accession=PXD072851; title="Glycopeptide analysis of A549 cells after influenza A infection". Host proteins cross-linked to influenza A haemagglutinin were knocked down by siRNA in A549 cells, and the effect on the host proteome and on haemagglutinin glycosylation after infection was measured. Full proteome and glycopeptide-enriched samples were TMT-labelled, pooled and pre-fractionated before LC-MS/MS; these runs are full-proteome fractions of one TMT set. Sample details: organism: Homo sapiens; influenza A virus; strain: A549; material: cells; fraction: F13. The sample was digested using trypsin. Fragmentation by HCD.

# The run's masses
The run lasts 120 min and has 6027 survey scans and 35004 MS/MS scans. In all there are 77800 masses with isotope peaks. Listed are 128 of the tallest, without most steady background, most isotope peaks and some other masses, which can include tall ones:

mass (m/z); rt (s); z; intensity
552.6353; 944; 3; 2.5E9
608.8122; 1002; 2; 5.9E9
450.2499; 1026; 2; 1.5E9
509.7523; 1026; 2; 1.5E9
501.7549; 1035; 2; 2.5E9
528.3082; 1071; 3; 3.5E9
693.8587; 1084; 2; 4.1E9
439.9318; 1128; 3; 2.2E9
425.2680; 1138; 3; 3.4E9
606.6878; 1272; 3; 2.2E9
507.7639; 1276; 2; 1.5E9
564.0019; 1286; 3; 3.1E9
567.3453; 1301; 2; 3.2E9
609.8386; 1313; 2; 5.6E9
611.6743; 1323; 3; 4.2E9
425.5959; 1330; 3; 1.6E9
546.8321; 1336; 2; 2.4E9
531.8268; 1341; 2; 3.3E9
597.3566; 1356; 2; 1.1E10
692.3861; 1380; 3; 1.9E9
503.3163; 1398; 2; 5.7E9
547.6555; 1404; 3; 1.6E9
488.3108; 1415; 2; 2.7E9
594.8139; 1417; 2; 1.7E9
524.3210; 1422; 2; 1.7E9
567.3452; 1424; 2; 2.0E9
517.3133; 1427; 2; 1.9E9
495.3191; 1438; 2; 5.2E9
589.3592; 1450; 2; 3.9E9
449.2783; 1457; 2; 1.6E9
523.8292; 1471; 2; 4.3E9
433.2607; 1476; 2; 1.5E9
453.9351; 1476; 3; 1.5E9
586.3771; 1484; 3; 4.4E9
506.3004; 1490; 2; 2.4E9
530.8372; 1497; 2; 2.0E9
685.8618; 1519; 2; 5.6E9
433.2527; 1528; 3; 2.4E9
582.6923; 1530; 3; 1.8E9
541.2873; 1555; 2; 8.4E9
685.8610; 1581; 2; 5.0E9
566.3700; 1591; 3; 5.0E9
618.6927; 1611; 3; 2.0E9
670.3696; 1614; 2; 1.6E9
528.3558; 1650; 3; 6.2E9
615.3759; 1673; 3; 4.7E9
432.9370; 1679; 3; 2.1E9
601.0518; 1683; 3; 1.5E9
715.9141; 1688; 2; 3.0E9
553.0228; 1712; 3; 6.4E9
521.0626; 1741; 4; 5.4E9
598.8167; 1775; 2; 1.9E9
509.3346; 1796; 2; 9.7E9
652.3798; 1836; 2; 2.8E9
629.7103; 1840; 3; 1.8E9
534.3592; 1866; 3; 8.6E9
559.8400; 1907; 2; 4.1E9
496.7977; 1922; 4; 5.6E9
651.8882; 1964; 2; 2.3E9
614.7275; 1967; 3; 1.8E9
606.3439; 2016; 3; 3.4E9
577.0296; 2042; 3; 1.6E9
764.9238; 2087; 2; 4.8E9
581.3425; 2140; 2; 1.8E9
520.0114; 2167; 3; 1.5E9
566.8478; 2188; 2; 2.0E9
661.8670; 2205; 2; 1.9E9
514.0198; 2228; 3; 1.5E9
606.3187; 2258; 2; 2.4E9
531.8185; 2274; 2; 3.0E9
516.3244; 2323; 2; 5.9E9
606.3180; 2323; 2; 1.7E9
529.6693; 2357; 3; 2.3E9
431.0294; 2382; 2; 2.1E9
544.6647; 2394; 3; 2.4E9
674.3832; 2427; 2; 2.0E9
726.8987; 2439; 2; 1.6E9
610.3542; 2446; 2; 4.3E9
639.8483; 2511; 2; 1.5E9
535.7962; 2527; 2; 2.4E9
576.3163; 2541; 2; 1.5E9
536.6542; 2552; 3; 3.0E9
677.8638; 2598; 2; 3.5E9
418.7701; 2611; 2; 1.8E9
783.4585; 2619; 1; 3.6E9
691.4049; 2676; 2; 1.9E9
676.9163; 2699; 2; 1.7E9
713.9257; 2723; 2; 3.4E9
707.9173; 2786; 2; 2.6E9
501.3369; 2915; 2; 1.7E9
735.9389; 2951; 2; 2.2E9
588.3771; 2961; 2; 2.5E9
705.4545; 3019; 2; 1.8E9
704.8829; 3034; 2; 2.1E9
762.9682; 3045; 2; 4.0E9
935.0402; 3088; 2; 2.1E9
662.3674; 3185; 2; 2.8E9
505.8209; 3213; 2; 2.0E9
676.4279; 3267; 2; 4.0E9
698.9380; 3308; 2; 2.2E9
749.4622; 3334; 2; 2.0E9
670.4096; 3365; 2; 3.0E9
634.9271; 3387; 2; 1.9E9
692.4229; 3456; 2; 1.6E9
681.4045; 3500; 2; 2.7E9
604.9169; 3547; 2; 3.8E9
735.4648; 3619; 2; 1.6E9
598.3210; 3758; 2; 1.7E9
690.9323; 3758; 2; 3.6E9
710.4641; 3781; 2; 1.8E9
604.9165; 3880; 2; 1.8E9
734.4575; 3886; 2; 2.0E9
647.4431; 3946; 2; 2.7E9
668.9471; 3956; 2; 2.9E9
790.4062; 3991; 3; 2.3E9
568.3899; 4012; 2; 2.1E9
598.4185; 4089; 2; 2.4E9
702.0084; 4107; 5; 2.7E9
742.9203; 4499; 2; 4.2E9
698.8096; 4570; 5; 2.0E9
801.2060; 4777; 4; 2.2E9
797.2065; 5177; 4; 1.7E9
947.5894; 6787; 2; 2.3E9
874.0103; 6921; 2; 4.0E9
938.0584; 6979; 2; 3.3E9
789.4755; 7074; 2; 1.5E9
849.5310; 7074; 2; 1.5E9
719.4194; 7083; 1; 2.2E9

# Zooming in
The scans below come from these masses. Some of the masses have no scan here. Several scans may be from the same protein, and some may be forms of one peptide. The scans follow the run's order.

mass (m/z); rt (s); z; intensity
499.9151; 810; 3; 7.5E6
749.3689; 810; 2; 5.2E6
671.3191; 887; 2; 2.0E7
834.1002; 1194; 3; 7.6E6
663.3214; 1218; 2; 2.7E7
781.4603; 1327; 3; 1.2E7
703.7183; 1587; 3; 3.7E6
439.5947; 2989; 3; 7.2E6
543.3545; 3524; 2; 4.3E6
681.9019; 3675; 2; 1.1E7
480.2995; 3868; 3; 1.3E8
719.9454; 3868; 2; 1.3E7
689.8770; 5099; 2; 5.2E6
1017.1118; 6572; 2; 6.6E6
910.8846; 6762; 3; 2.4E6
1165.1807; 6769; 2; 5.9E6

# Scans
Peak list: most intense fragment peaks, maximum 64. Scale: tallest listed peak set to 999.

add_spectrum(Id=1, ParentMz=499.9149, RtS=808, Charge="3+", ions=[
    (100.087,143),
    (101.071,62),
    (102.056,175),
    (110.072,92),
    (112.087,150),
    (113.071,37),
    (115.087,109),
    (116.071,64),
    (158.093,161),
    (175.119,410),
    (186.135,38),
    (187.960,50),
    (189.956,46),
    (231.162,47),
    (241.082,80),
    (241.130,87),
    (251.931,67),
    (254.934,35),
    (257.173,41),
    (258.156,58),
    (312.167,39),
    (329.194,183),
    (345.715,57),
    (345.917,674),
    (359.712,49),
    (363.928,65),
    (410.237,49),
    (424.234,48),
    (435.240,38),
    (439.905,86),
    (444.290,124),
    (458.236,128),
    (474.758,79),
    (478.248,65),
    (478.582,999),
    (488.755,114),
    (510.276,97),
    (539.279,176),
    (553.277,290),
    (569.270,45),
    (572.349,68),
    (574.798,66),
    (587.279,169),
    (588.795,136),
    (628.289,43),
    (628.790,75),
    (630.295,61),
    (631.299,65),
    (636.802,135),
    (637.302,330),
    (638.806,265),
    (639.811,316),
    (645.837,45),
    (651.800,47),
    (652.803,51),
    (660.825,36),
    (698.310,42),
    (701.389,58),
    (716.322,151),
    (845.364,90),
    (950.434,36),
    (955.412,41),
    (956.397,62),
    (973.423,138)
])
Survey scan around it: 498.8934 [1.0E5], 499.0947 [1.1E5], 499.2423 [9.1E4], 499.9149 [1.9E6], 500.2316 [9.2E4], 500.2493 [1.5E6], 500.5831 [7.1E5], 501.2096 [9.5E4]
Leading candidate: [TMTpro]-RQEEEEAM[Oxidation]R (confident)
Source protein: YTH domain-containing family protein 3 (YTHDF3, Q7Z739)
Matched peaks: {"y(1)": 175.12, "b(1)++": 231.16, "b(3)++": 359.71, "b(4)++": 424.23, "b(5)++": 488.76, "b(6)++": 553.28, "b(7)++": 588.80, "y(1)-NH3": 158.09, "y(2)-CH4SO": 258.16, "y(3)-CH4SO": 329.19, "y(4)-CH4SO": 458.24, "y(5)-CH4SO": 587.28, "y(6)-CH4SO": 716.32, "y(7)-CH4SO": 845.36, "y(8)-CH4SO": 973.42, "b(2)-NH3": 572.35, "b(3)-NH3": 701.39, "p-CH4SO+++": 478.58, "imm. Q": 101.07, "imm. E": 102.06, "imm. R-NH3": 112.09}

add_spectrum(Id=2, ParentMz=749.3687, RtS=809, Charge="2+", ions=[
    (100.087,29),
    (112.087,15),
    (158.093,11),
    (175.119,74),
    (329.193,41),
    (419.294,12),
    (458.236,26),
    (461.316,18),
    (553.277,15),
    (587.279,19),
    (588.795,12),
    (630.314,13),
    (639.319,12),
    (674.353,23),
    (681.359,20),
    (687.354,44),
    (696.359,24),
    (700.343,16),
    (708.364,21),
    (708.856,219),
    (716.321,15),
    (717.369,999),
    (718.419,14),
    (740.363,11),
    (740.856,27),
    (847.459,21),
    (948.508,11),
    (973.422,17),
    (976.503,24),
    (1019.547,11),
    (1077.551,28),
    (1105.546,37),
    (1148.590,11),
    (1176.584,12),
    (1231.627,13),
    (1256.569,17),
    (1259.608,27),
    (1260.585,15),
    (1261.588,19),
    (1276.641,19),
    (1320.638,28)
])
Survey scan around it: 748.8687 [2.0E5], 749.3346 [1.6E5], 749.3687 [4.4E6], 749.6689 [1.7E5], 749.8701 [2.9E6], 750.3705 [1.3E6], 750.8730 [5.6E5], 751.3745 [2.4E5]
The same neutral mass as scan 1, at another charge and at about the same time. Recurring here: that scan's b(6)++, b(7)++ and y(1).
Leading candidate: [TMTpro]-RQEEEEAM[Oxidation]R (fairly confident)
Source protein: YTH domain-containing family protein 3 (YTHDF3, Q7Z739)
Matched peaks: {"y(1)": 175.12, "b(1)": 461.32, "b(3)": 718.42, "b(4)": 847.46, "b(5)": 976.50, "b(6)": 1105.55, "b(6)++": 553.28, "b(7)": 1176.58, "b(7)++": 588.80, "y(1)-NH3": 158.09, "y(3)-CH4SO": 329.19, "y(4)-CH4SO": 458.24, "y(5)-CH4SO": 587.28, "y(6)-CH4SO": 716.32, "y(8)-CH4SO": 973.42, "a(5)": 948.51, "a(6)": 1077.55, "a(7)": 1148.59, "p-CH4SO++": 717.37, "p-H2O++": 740.36, "p-NH3++": 740.86, "imm. R-NH3": 112.09}

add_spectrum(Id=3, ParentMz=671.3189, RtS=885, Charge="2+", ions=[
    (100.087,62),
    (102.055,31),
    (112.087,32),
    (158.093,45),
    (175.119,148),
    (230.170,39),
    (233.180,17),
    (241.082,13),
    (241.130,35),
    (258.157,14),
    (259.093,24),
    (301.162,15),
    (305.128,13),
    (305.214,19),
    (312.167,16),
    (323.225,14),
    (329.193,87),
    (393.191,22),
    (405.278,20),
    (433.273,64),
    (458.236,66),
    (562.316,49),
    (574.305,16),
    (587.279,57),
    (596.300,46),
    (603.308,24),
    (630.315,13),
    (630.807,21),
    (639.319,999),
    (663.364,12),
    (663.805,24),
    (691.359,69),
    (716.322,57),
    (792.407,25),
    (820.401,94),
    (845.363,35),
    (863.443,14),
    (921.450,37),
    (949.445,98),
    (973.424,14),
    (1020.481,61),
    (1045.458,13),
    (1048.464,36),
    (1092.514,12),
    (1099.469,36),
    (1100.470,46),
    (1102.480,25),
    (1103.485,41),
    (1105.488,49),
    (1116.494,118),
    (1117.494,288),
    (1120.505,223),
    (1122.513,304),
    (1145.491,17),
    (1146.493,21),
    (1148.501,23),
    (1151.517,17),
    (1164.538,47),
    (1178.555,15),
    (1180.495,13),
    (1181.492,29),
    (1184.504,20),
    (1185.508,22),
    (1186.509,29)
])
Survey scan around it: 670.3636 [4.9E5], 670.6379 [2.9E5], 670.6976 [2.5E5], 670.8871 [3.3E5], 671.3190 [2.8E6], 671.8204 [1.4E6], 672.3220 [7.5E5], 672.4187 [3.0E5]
Against scan 2, this peptide measures about 156.10 Da lighter. Shared peaks include scan 2's y(1). Moved by the same mass: scan 2's b(3) to 562.32 (b(2) here), b(4) to 691.36 (b(3) here), b(5) to 820.40 (b(4) here), b(6) to 949.45 (b(5) here), b(7) to 1020.48 (b(6) here).
Leading candidate: [TMTpro]-QEEEEAM[Oxidation]R (confident)
Source protein: YTH domain-containing family protein 3 (YTHDF3, Q7Z739)
Matched peaks: {"y(1)": 175.12, "y(3)": 393.19, "b(1)": 433.27, "b(2)": 562.32, "b(3)": 691.36, "b(4)": 820.40, "b(5)": 949.45, "b(6)": 1020.48, "y(1)-NH3": 158.09, "y(2)-CH4SO": 258.16, "y(2)-NH3": 305.13, "y(3)-CH4SO": 329.19, "y(4)-CH4SO": 458.24, "y(5)-CH4SO": 587.28, "y(6)-CH4SO": 716.32, "y(7)-CH4SO": 845.36, "a(1)": 405.28, "a(3)": 663.36, "a(4)": 792.41, "a(5)": 921.45, "p-CH4SO++": 639.32, "imm. E": 102.06, "imm. R-NH3": 112.09, "cleaved tag": 305.21}

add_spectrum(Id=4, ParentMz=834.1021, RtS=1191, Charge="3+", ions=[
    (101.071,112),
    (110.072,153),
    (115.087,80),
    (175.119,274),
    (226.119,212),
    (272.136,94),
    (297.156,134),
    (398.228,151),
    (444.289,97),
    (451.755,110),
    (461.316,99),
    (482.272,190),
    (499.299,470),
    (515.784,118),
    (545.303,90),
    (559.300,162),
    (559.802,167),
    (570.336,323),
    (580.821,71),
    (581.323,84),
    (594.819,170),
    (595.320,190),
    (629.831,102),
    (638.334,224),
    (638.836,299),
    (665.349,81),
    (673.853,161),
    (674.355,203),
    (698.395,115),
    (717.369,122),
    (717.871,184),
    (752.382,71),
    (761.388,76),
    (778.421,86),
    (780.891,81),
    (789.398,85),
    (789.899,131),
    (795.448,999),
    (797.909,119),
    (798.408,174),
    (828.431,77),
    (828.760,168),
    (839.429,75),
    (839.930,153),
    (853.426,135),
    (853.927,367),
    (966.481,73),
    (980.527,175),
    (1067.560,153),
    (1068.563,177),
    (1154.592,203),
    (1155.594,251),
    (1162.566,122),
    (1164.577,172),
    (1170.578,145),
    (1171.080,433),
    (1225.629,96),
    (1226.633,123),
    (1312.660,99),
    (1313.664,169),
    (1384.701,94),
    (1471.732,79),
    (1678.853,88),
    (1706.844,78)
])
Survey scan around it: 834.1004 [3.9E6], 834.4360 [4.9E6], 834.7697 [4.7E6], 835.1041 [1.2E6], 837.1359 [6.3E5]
Leading candidate: [TMTpro]-RPSQEQSASASSGQPQAPLNR (confident)
Source protein: FK506-binding protein 15 (FKBP15, Q5T1M5)
Matched peaks: {"y(1)": 175.12, "y(4)": 499.30, "y(5)": 570.34, "y(6)": 698.40, "y(7)": 795.45, "y(7)++": 398.23, "y(9)": 980.53, "y(10)": 1067.56, "y(11)": 1154.59, "y(12)": 1225.63, "y(13)": 1312.66, "b(1)": 461.32, "b(5)++": 451.76, "b(6)++": 515.78, "b(7)++": 559.30, "b(8)++": 594.82, "b(9)++": 638.33, "b(10)++": 673.85, "b(11)++": 717.37, "b(13)++": 789.40, "b(14)++": 853.43, "y(2)-NH3": 272.14, "y(4)-NH3": 482.27, "y(7)-NH3": 778.42, "p-NH3+++": 828.43, "int QP": 226.12, "int PQA": 297.16, "imm. Q": 101.07, "b(7)++ iso1": 559.80, "b(8)++ iso1": 595.32, "b(9)++ iso1": 638.84, "b(10)++ iso1": 674.36, "b(11)++ iso1": 717.87, "b(13)++ iso1": 789.90, "p-NH3+++ iso1": 828.76, "y(10) iso1": 1068.56, "y(11) iso1": 1155.59, "y(12) iso1": 1226.63}

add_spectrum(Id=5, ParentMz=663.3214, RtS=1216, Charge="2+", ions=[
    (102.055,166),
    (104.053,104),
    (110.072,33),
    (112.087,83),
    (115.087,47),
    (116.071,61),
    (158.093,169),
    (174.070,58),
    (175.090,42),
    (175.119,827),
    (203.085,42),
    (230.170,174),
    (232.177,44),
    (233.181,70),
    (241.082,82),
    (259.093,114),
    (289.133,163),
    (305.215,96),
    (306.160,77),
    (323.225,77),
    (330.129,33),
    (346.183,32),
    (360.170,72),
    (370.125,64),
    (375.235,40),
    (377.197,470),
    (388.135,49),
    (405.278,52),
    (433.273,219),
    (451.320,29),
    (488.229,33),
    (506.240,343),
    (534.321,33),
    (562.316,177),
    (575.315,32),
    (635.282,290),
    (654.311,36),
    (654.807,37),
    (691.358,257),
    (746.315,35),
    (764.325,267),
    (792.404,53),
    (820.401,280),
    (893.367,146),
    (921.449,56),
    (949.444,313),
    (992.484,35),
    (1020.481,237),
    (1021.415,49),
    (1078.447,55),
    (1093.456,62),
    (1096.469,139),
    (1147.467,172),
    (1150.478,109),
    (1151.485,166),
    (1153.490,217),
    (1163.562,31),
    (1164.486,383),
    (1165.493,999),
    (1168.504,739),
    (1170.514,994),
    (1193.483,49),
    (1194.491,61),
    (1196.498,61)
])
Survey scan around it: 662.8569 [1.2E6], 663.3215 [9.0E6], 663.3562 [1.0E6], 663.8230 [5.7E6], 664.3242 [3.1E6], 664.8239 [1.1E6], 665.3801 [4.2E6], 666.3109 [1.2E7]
Relative to scan 3, this peptide measures about 15.99 Da lighter. Shared peaks include scan 3's b(1), b(2), b(3), b(4), b(5), b(6) and y(1). Shifted by that mass: scan 3's y(3) to 377.20.
Leading candidate: [TMTpro]-QEEEEAMR (confident)
Source protein: YTH domain-containing family protein 3 (YTHDF3, Q7Z739)
Matched peaks: {"y(1)": 175.12, "y(2)": 306.16, "y(3)": 377.20, "y(4)": 506.24, "y(5)": 635.28, "y(6)": 764.33, "y(7)": 893.37, "b(1)": 433.27, "b(2)": 562.32, "b(3)": 691.36, "b(4)": 820.40, "b(5)": 949.44, "b(6)": 1020.48, "y(1)-NH3": 158.09, "y(2)-NH3": 289.13, "y(3)-NH3": 360.17, "y(4)-H2O": 488.23, "y(6)-H2O": 746.32, "a(1)": 405.28, "a(2)": 534.32, "a(4)": 792.40, "a(5)": 921.45, "a(6)": 992.48, "p-H2O++": 654.31, "p-NH3++": 654.81, "int AM-CO": 175.09, "int AM": 203.09, "int EE-H2O": 241.08, "int EE": 259.09, "int EEA": 330.13, "int EEE-H2O": 370.13, "int EEE": 388.14, "imm. E": 102.06, "imm. M": 104.05, "imm. R-NH3": 112.09, "cleaved tag": 305.22}

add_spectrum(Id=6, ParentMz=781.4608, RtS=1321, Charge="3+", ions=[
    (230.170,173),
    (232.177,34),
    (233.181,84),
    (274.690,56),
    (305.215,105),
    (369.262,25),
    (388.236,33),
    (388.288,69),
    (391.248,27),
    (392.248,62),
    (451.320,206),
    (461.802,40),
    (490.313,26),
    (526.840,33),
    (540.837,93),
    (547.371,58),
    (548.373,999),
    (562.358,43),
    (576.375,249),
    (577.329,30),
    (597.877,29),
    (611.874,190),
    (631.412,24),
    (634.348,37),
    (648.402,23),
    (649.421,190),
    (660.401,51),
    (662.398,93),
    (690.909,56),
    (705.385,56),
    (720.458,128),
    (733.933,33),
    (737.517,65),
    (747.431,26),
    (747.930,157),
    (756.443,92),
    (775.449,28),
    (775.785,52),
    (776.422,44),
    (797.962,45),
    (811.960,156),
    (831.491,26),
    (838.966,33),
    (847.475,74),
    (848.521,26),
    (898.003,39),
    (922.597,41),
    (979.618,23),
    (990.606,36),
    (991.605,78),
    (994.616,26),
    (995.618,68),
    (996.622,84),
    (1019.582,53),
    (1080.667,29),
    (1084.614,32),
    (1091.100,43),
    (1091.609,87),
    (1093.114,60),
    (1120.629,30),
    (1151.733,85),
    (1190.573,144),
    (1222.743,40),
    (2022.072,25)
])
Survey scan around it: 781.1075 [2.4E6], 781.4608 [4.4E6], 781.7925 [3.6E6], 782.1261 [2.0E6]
Leading candidate: [TMTpro]-K[TMTpro]GQGTAATGNQATPK[TMTpro] (confident)
Source protein: FK506-binding protein 15 (FKBP15, Q5T1M5)
Matched peaks: {"y(1)": 451.32, "y(2)": 548.37, "y(2)++": 274.69, "y(3)": 649.42, "y(4)": 720.46, "y(5)": 848.52, "y(7)": 1019.58, "y(8)": 1120.63, "b(1)": 737.52, "b(1)++": 369.26, "b(3)": 922.60, "b(3)++": 461.80, "b(4)": 979.62, "b(4)++": 490.31, "b(5)": 1080.67, "b(5)++": 540.84, "b(7)": 1222.74, "b(7)++": 611.87, "b(8)++": 662.40, "b(9)++": 690.91, "b(10)++": 747.93, "b(11)++": 811.96, "b(12)++": 847.48, "b(13)++": 898.00, "y(3)-H2O": 631.41, "y(5)-NH3": 831.49, "b(12)-NH3++": 838.97, "p-H2O+++": 775.45, "p-NH3+++": 775.79, "cleaved tag": 305.22}

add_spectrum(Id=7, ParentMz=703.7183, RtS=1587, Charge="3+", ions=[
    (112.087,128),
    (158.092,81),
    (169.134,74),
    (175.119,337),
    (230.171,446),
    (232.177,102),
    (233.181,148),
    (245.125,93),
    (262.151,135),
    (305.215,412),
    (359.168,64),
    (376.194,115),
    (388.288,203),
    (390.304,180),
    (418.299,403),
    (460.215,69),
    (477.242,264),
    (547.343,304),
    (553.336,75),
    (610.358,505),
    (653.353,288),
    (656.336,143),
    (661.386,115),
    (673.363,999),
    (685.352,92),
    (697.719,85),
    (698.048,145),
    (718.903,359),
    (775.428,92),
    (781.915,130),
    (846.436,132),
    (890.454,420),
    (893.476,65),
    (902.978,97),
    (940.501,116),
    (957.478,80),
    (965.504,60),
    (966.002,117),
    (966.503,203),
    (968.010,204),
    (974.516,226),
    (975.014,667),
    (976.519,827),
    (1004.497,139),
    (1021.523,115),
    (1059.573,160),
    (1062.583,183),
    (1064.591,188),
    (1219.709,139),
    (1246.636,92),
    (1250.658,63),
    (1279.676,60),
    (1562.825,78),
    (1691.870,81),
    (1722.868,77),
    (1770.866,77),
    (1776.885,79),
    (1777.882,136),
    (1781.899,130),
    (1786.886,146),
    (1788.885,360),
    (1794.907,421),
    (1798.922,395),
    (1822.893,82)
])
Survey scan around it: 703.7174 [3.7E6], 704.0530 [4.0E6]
Leading candidate: [TMTpro]-LENNDNK[TMTpro]PVTNSR (fairly confident)
Source protein: YTH domain-containing family protein 3 (YTHDF3, Q7Z739) (or a close relative)
Matched peaks: {"y(1)": 175.12, "y(2)": 262.15, "y(3)": 376.19, "y(4)": 477.24, "y(6)": 673.36, "y(7)++": 553.34, "y(8)": 1219.71, "y(8)++": 610.36, "y(11)": 1562.83, "y(11)++": 781.92, "y(12)": 1691.87, "y(12)++": 846.44, "b(1)": 418.30, "b(2)": 547.34, "b(3)": 661.39, "b(4)": 775.43, "b(5)": 890.45, "b(6)": 1004.50, "b(7)++": 718.90, "y(1)-NH3": 158.09, "y(2)-NH3": 245.13, "y(3)-NH3": 359.17, "y(4)-NH3": 460.22, "y(6)-NH3": 656.34, "a(1)": 390.30, "p-H2O+++": 697.72, "p-NH3+++": 698.05, "imm. R-NH3": 112.09, "cleaved tag": 305.22}

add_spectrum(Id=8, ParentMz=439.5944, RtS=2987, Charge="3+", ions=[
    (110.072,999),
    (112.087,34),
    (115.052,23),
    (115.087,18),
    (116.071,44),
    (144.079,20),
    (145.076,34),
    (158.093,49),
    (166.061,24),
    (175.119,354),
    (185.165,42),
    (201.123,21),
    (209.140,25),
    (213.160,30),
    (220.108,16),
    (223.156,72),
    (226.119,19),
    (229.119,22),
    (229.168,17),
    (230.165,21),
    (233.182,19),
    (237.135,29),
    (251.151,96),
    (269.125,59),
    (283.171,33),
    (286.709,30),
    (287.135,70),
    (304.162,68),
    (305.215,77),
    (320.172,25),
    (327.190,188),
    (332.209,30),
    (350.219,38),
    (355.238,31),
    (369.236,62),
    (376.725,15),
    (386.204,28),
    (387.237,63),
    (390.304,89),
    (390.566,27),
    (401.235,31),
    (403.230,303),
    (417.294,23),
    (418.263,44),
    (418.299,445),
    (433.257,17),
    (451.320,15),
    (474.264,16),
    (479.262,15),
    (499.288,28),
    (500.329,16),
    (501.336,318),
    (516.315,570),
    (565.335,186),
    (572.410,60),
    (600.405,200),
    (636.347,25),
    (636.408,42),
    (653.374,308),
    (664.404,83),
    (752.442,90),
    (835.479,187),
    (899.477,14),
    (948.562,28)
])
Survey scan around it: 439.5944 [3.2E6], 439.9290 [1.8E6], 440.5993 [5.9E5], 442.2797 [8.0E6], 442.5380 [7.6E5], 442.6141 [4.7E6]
Leading candidate: [TMTpro]-LM[Oxidation]VHLVER (confident)
Source protein: Serine/threonine-protein kinase 25 (STK25, O00506)
Matched peaks: {"y(1)": 175.12, "y(2)": 304.16, "y(3)": 403.23, "y(4)": 516.32, "y(5)": 653.37, "y(5)++": 327.19, "y(6)": 752.44, "y(6)++": 376.73, "y(7)": 899.48, "b(1)": 418.30, "b(2)": 565.34, "b(3)": 664.40, "b(4)++": 401.24, "y(1)-NH3": 158.09, "y(2)-NH3": 287.14, "y(3)-NH3": 386.20, "y(4)-NH3": 499.29, "y(5)-NH3": 636.35, "y(7)-CH4SO": 835.48, "b(2)-CH4SO": 501.34, "b(3)-CH4SO": 600.41, "a(1)": 390.30, "a(3)": 636.41, "p-CH4SO+++": 418.26, "int LV-CO": 185.17, "int VE-CO": 201.12, "int VH-CO": 209.14, "int LV": 213.16, "int HL-CO": 223.16, "int VE": 229.12, "int VH": 237.14, "int HL": 251.15, "int VHL": 350.22, "int HLVE": 479.26, "imm. H": 110.07, "imm. R-NH3": 112.09, "cleaved tag": 305.22}

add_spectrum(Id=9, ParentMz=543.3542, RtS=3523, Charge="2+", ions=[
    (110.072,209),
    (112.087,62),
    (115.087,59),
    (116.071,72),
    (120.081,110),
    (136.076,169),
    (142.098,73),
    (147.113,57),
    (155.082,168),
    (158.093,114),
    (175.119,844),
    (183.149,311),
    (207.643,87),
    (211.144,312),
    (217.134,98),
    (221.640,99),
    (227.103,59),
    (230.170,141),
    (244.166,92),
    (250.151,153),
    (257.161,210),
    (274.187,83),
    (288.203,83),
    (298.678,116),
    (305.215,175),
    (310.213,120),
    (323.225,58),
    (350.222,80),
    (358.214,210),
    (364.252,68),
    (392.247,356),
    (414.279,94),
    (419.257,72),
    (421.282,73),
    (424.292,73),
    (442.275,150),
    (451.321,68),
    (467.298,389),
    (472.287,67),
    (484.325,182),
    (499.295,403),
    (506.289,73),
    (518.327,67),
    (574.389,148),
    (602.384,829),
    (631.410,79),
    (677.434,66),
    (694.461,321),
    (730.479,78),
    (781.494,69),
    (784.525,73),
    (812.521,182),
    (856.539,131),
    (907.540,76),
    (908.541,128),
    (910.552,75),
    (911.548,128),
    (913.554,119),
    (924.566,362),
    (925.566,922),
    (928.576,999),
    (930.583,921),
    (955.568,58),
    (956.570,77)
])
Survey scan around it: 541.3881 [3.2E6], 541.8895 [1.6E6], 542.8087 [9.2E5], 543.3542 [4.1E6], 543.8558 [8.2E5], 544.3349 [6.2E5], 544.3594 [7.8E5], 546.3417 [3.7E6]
Leading candidate: [TMTpro]-SPLPIVR (doubtful)
Source protein: Condensin complex subunit 1 (NCAPD2, Q15021), if the peptide is right
Matched peaks: {"y(1)": 175.12, "y(2)": 274.19, "y(4)": 484.33, "y(6)": 694.46, "b(1)": 392.25, "b(3)": 602.38, "b(5)": 812.52, "y(1)-NH3": 158.09, "y(2)-NH3": 257.16, "y(4)-NH3": 467.30, "y(6)-NH3": 677.43, "a(1)": 364.25, "a(3)": 574.39, "a(5)": 784.53, "int PIV": 310.21, "int PLPI": 421.28, "imm. R-NH3": 112.09, "cleaved tag": 305.22}

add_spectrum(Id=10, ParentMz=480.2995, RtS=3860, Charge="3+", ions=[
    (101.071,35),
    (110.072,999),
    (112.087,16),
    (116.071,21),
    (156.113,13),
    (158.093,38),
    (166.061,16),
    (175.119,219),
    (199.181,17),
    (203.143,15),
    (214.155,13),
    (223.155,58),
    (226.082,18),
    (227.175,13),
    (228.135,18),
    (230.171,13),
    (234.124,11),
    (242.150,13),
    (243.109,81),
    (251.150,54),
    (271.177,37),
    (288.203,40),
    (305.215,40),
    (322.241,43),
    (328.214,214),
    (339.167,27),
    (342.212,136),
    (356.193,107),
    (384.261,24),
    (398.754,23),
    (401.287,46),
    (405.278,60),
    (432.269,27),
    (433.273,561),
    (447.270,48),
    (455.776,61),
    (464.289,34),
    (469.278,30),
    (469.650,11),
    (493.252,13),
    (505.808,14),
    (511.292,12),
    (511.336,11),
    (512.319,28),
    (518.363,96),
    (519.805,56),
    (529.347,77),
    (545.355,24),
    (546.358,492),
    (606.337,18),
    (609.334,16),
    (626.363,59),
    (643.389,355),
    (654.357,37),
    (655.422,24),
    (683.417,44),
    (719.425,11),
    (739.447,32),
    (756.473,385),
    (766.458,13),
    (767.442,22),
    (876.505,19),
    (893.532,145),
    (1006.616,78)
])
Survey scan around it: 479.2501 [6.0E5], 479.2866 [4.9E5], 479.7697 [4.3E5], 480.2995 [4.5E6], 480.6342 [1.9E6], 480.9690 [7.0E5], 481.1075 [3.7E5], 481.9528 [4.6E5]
Leading candidate: [TMTpro]-QLHLNQLIR (confident)
Source protein: DNA replication licensing factor MCM2 (MCM2, P49736)
Matched peaks: {"y(1)": 175.12, "y(2)": 288.20, "y(3)": 401.29, "y(4)": 529.35, "y(5)": 643.39, "y(6)": 756.47, "y(7)": 893.53, "y(7)++": 447.27, "y(8)": 1006.62, "b(1)": 433.27, "b(2)": 546.36, "b(3)": 683.42, "b(3)++": 342.21, "b(4)++": 398.75, "b(5)++": 455.78, "b(6)++": 519.81, "y(1)-NH3": 158.09, "y(2)-NH3": 271.18, "y(3)-NH3": 384.26, "y(4)-H2O": 511.34, "y(4)-NH3": 512.32, "y(5)-NH3": 626.36, "y(6)-NH3": 739.45, "y(7)-NH3": 876.51, "b(6)-NH3++": 511.29, "a(1)": 405.28, "a(2)": 518.36, "a(3)": 655.42, "int LI-CO": 199.18, "int QL-CO": 214.16, "int LH-CO": 223.16, "int LI": 227.18, "int LN": 228.14, "int QL": 242.15, "int NQ": 243.11, "int LH": 251.15, "int LNQ": 356.19, "int LNQL": 469.28, "int HLNQ": 493.25, "imm. Q": 101.07, "imm. H": 110.07, "imm. R-NH3": 112.09, "cleaved tag": 305.22}

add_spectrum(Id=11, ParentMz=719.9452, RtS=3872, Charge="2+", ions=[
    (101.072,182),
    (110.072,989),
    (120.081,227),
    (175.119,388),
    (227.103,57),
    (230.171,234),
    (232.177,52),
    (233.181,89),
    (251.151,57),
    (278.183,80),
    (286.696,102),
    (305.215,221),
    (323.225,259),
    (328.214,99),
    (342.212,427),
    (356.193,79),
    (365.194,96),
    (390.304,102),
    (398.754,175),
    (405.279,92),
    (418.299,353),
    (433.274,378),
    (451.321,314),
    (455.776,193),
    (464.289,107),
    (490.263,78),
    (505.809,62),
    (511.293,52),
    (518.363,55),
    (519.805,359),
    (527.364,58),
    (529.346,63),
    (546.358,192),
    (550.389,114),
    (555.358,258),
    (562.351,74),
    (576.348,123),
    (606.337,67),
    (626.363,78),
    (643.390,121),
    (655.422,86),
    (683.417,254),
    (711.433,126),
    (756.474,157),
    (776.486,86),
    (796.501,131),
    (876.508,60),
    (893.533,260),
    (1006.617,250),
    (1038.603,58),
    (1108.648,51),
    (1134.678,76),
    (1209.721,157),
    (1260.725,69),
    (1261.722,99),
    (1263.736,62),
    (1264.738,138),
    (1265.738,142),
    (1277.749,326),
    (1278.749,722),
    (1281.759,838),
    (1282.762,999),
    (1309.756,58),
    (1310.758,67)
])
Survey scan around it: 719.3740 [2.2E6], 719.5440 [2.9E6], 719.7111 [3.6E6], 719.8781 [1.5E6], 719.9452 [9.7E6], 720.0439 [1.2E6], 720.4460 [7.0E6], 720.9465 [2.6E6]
The same neutral mass as scan 10, in a different charge state and at about the same time. Recurring here: scan 10's b(5)++, b(6)++, y(1), y(4), y(5), y(6), y(7) and y(8).
Leading candidate: [TMTpro]-QLHLNQLIR (confident)
Source protein: DNA replication licensing factor MCM2 (MCM2, P49736)
Matched peaks: {"y(1)": 175.12, "y(4)": 529.35, "y(5)": 643.39, "y(6)": 756.47, "y(7)": 893.53, "y(8)": 1006.62, "b(1)": 433.27, "b(2)": 546.36, "b(3)": 683.42, "b(4)": 796.50, "b(4)++": 398.75, "b(5)++": 455.78, "b(6)": 1038.60, "b(6)++": 519.81, "b(7)++": 576.35, "y(5)-NH3": 626.36, "y(7)-NH3": 876.51, "b(6)-NH3++": 511.29, "a(1)": 405.28, "a(2)": 518.36, "a(3)": 655.42, "p-NH3++": 711.43, "int LNQ": 356.19, "int HLN": 365.19, "imm. Q": 101.07, "imm. H": 110.07, "cleaved tag": 305.22}

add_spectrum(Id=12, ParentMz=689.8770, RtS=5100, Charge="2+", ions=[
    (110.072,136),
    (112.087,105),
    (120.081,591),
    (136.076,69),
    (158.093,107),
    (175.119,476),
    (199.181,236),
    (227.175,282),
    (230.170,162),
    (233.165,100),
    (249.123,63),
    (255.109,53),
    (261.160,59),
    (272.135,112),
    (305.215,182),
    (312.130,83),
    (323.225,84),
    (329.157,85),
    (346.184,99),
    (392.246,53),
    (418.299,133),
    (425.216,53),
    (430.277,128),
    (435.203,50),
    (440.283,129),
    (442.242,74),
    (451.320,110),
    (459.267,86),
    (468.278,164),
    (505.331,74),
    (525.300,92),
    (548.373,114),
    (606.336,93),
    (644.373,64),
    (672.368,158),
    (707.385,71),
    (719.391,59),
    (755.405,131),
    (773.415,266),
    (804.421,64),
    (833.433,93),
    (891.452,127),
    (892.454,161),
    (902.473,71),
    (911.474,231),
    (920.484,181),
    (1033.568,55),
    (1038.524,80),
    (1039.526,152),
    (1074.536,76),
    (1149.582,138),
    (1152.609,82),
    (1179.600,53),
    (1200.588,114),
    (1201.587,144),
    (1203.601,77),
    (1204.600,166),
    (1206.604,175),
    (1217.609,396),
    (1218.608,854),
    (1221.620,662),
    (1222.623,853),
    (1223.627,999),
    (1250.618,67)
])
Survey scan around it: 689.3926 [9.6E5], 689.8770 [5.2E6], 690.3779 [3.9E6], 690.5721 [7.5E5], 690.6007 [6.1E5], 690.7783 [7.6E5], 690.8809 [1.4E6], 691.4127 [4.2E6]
Leading candidate: [TMTpro]-YGFTFLGNR (confident)
Source protein: Phospholipid-transporting ATPase IG (ATP11C, Q8NB49)
Matched peaks: {"y(1)": 175.12, "y(3)": 346.18, "y(4)": 459.27, "y(5)": 606.34, "y(6)": 707.39, "y(8)": 911.47, "b(1)": 468.28, "b(2)": 525.30, "b(3)": 672.37, "b(4)": 773.42, "b(5)": 920.48, "b(6)": 1033.57, "y(1)-NH3": 158.09, "y(2)-NH3": 272.14, "y(3)-NH3": 329.16, "y(4)-NH3": 442.24, "b(4)-H2O": 755.41, "b(5)-H2O": 902.47, "a(1)": 440.28, "a(3)": 644.37, "imm. R-NH3": 112.09, "imm. F": 120.08, "imm. Y": 136.08, "cleaved tag": 305.22}

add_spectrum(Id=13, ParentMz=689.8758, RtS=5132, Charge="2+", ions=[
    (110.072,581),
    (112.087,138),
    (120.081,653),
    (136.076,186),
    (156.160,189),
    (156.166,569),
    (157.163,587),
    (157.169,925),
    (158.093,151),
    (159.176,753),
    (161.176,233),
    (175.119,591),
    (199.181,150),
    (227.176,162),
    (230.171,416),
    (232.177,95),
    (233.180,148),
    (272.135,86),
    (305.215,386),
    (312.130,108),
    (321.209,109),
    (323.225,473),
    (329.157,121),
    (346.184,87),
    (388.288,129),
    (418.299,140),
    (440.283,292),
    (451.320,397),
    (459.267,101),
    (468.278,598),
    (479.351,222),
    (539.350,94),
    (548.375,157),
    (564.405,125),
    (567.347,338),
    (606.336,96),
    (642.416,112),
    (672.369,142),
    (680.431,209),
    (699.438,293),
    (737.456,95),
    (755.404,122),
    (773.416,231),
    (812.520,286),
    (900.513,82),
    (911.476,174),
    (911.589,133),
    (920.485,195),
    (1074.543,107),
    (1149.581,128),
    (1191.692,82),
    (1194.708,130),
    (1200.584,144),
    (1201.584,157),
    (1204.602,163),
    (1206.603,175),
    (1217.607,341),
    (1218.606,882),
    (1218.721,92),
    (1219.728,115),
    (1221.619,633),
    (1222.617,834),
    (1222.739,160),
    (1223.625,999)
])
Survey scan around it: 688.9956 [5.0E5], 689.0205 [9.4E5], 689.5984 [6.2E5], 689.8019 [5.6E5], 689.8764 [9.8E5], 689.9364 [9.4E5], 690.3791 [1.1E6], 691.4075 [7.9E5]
The same precursor as scan 12. Shared peaks include that scan's b(3), b(4), b(5), y(1), y(3), y(4), y(5) and y(8).
Leading candidate: [TMTpro]-YGFTFLGNR (confident)
Source protein: Phospholipid-transporting ATPase IG (ATP11C, Q8NB49)
Matched peaks: {"y(1)": 175.12, "y(3)": 346.18, "y(4)": 459.27, "y(5)": 606.34, "y(8)": 911.48, "b(1)": 468.28, "b(3)": 672.37, "b(4)": 773.42, "b(5)": 920.49, "y(1)-NH3": 158.09, "y(2)-NH3": 272.14, "y(3)-NH3": 329.16, "b(4)-H2O": 755.40, "a(1)": 440.28, "imm. R-NH3": 112.09, "imm. F": 120.08, "imm. Y": 136.08, "cleaved tag": 305.22}

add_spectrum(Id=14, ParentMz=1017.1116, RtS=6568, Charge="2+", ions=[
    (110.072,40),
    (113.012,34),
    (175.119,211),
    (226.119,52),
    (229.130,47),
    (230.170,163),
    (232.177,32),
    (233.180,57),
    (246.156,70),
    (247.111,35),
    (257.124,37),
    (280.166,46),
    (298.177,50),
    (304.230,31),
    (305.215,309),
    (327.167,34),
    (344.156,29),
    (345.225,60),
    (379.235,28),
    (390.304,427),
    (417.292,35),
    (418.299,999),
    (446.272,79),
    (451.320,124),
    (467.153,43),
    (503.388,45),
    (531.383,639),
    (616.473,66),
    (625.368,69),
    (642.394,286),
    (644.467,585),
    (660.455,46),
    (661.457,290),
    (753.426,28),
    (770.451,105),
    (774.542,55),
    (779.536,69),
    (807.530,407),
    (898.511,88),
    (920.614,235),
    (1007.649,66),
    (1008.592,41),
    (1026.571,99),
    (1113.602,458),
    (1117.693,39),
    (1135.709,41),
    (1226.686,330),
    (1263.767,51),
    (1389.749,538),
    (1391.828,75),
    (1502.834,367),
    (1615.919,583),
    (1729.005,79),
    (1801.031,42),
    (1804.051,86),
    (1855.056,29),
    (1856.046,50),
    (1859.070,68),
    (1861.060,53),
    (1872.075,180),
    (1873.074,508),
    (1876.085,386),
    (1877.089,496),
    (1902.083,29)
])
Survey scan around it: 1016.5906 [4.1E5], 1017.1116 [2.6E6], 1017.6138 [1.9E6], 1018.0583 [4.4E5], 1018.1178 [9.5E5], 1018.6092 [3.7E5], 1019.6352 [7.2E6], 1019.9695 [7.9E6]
Leading candidate: [TMTpro]-ILLYISQQQPVTVAR (confident)
Source protein: FK506-binding protein 15 (FKBP15, Q5T1M5)
Matched peaks: {"y(1)": 175.12, "y(2)": 246.16, "y(3)": 345.23, "y(4)": 446.27, "y(6)": 642.39, "y(7)": 770.45, "y(8)": 898.51, "y(9)": 1026.57, "y(10)": 1113.60, "y(11)": 1226.69, "y(12)": 1389.75, "y(13)": 1502.83, "y(14)": 1615.92, "b(1)": 418.30, "b(2)": 531.38, "b(3)": 644.47, "b(4)": 807.53, "b(5)": 920.61, "b(6)": 1007.65, "b(7)": 1135.71, "b(8)": 1263.77, "b(9)": 1391.83, "y(2)-NH3": 229.13, "y(6)-NH3": 625.37, "y(7)-NH3": 753.43, "b(7)-H2O": 1117.69, "a(1)": 390.30, "a(2)": 503.39, "a(3)": 616.47, "a(4)": 779.54, "p-NH3++": 1008.59, "int QP": 226.12, "int QQ": 257.12, "int PVT-H2O": 280.17, "int PVT": 298.18, "int SQQ": 344.16, "cleaved tag": 305.22}

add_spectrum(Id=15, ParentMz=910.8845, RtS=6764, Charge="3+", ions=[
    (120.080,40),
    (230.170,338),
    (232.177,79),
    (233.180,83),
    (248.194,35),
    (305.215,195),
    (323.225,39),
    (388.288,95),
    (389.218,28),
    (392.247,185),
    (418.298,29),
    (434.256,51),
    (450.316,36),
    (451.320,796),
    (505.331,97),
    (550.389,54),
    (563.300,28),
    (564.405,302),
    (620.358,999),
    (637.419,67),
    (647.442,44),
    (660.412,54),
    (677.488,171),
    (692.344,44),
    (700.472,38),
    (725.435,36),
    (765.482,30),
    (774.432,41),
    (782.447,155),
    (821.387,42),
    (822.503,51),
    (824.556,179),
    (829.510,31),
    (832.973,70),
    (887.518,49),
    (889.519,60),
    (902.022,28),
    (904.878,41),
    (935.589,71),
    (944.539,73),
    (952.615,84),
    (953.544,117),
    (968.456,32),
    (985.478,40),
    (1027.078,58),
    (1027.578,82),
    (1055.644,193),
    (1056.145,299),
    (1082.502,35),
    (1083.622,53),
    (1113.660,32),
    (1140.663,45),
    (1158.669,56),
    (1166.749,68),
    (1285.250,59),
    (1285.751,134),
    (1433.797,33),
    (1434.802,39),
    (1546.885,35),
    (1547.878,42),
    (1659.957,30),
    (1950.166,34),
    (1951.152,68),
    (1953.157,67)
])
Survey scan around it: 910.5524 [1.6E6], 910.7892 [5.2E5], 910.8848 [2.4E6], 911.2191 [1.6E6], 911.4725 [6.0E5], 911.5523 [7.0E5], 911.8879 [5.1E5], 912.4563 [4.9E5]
Leading candidate: [TMTpro]-SIDPGLK[TMTpro]EDTLQFLIK[TMTpro] picked at isotope +1 (confident)
Source protein: Condensin complex subunit 1 (NCAPD2, Q15021)
Matched peaks: {"y(1)": 451.32, "y(2)": 564.41, "y(3)": 677.49, "y(4)": 824.56, "y(5)": 952.62, "y(7)": 1166.75, "y(13)++": 1055.64, "b(1)": 392.25, "b(2)": 505.33, "b(3)": 620.36, "b(5)": 774.43, "b(6)": 887.52, "b(7)++": 660.41, "b(9)++": 782.45, "b(10)++": 832.97, "b(11)++": 889.52, "b(12)++": 953.54, "b(13)++": 1027.08, "b(14)++": 1083.62, "y(5)-NH3": 935.59, "b(12)-H2O++": 944.54, "p-NH3+++": 904.88, "int LQF": 389.22, "int PGLK[TMTpro]": 700.47, "int PGLK[TMTpro]E": 829.51, "imm. F": 120.08, "cleaved tag": 305.22, "b(13)++ iso1": 1027.58, "y(13)++ iso1": 1056.15}

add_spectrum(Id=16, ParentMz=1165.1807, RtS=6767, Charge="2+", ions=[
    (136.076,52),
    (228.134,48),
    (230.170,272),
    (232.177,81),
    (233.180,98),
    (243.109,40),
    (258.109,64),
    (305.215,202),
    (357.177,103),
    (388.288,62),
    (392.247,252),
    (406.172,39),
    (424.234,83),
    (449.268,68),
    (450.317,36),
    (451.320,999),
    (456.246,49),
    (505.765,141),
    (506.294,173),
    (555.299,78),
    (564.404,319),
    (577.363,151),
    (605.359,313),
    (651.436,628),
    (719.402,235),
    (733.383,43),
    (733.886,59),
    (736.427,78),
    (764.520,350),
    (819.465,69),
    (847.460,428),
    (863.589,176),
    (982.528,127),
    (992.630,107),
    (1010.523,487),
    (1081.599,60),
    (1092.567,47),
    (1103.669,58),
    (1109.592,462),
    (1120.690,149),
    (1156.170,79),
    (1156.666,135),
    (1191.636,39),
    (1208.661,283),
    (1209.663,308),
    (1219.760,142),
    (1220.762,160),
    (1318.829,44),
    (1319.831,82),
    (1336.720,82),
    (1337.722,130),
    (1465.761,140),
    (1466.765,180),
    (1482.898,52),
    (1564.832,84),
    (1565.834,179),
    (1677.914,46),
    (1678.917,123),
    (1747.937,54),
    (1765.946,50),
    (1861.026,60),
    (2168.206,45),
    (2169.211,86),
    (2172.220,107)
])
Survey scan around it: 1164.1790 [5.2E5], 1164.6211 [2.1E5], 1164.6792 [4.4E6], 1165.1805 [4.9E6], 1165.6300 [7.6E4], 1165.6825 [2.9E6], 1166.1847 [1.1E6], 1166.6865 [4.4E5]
Leading candidate: [TMTpro]-SGGVNQYVVQEVLSIK[TMTpro] picked at isotope +1 (confident)
Source protein: Condensin complex subunit 1 (NCAPD2, Q15021)
Matched peaks: {"y(1)": 451.32, "y(2)": 564.40, "y(3)": 651.44, "y(4)": 764.52, "y(5)": 863.59, "y(6)": 992.63, "y(7)": 1120.69, "y(8)": 1219.76, "y(9)": 1318.83, "b(1)": 392.25, "b(2)": 449.27, "b(3)": 506.29, "b(4)": 605.36, "b(5)": 719.40, "b(6)": 847.46, "b(7)": 1010.52, "b(8)": 1109.59, "b(9)": 1208.66, "b(10)": 1336.72, "b(11)": 1465.76, "b(12)": 1564.83, "b(13)": 1677.91, "y(7)-NH3": 1103.67, "b(8)-NH3": 1092.57, "b(9)-NH3": 1191.64, "a(4)": 577.36, "a(6)": 819.47, "a(7)": 982.53, "a(8)": 1081.60, "p-NH3++": 1156.17, "int VQ": 228.13, "int NQ": 243.11, "int QE": 258.11, "int VQE": 357.18, "int NQY": 406.17, "int VVQE": 456.25, "imm. Y": 136.08, "cleaved tag": 305.22, "p-NH3++ iso1": 1156.67, "b(9) iso1": 1209.66, "y(8) iso1": 1220.76, "y(9) iso1": 1319.83, "b(10) iso1": 1337.72, "b(11) iso1": 1466.77, "b(12) iso1": 1565.83, "b(13) iso1": 1678.92}

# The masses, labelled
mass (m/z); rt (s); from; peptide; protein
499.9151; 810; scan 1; [TMTpro]-RQEEEEAM[Oxidation]R; YTHDF3
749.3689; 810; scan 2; [TMTpro]-RQEEEEAM[Oxidation]R; YTHDF3
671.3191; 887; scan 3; [TMTpro]-QEEEEAM[Oxidation]R; YTHDF3
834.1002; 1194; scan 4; [TMTpro]-RPSQEQSASASSGQPQAPLNR; FKBP15
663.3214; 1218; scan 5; [TMTpro]-QEEEEAMR; YTHDF3
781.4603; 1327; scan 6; [TMTpro]-K[TMTpro]GQGTAATGNQATPK[TMTpro]; FKBP15
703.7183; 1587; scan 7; [TMTpro]-LENNDNK[TMTpro]PVTNSR; YTHDF3 (or a close relative)
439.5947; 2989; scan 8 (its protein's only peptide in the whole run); [TMTpro]-LM[Oxidation]VHLVER; STK25 (rests on one peptide)
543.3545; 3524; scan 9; [TMTpro]-SPLPIVR (only a guess); NCAPD2, if the peptide is right
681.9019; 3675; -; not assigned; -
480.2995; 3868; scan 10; [TMTpro]-QLHLNQLIR; MCM2
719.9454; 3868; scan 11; [TMTpro]-QLHLNQLIR; MCM2
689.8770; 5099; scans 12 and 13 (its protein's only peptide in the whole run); [TMTpro]-YGFTFLGNR; ATP11C (rests on one peptide)
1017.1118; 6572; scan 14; [TMTpro]-ILLYISQQQPVTVAR; FKBP15
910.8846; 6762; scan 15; [TMTpro]-SIDPGLK[TMTpro]EDTLQFLIK[TMTpro] picked at isotope +1; NCAPD2
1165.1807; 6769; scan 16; [TMTpro]-SGGVNQYVVQEVLSIK[TMTpro] picked at isotope +1; NCAPD2

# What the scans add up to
- Scans 1, 2, 3, 5 and 7: 3 peptides of YTH domain-containing family protein 3 (YTHDF3, Q7Z739). These scans cover residues 521-533 and 569-577 of its 585 residues. 1 of the peptides could also come from a close relative.
- Scans 4, 6 and 14: 3 peptides of FK506-binding protein 15 (FKBP15, Q5T1M5). These scans cover residues 49-63, 111-125 and 954-974 of its 1219 residues.
- Scans 15 and 16: 2 peptides of Condensin complex subunit 1 (NCAPD2, Q15021). These scans cover residues 20-35 and 72-87 of its 1401 residues. Scan 9 may belong here too.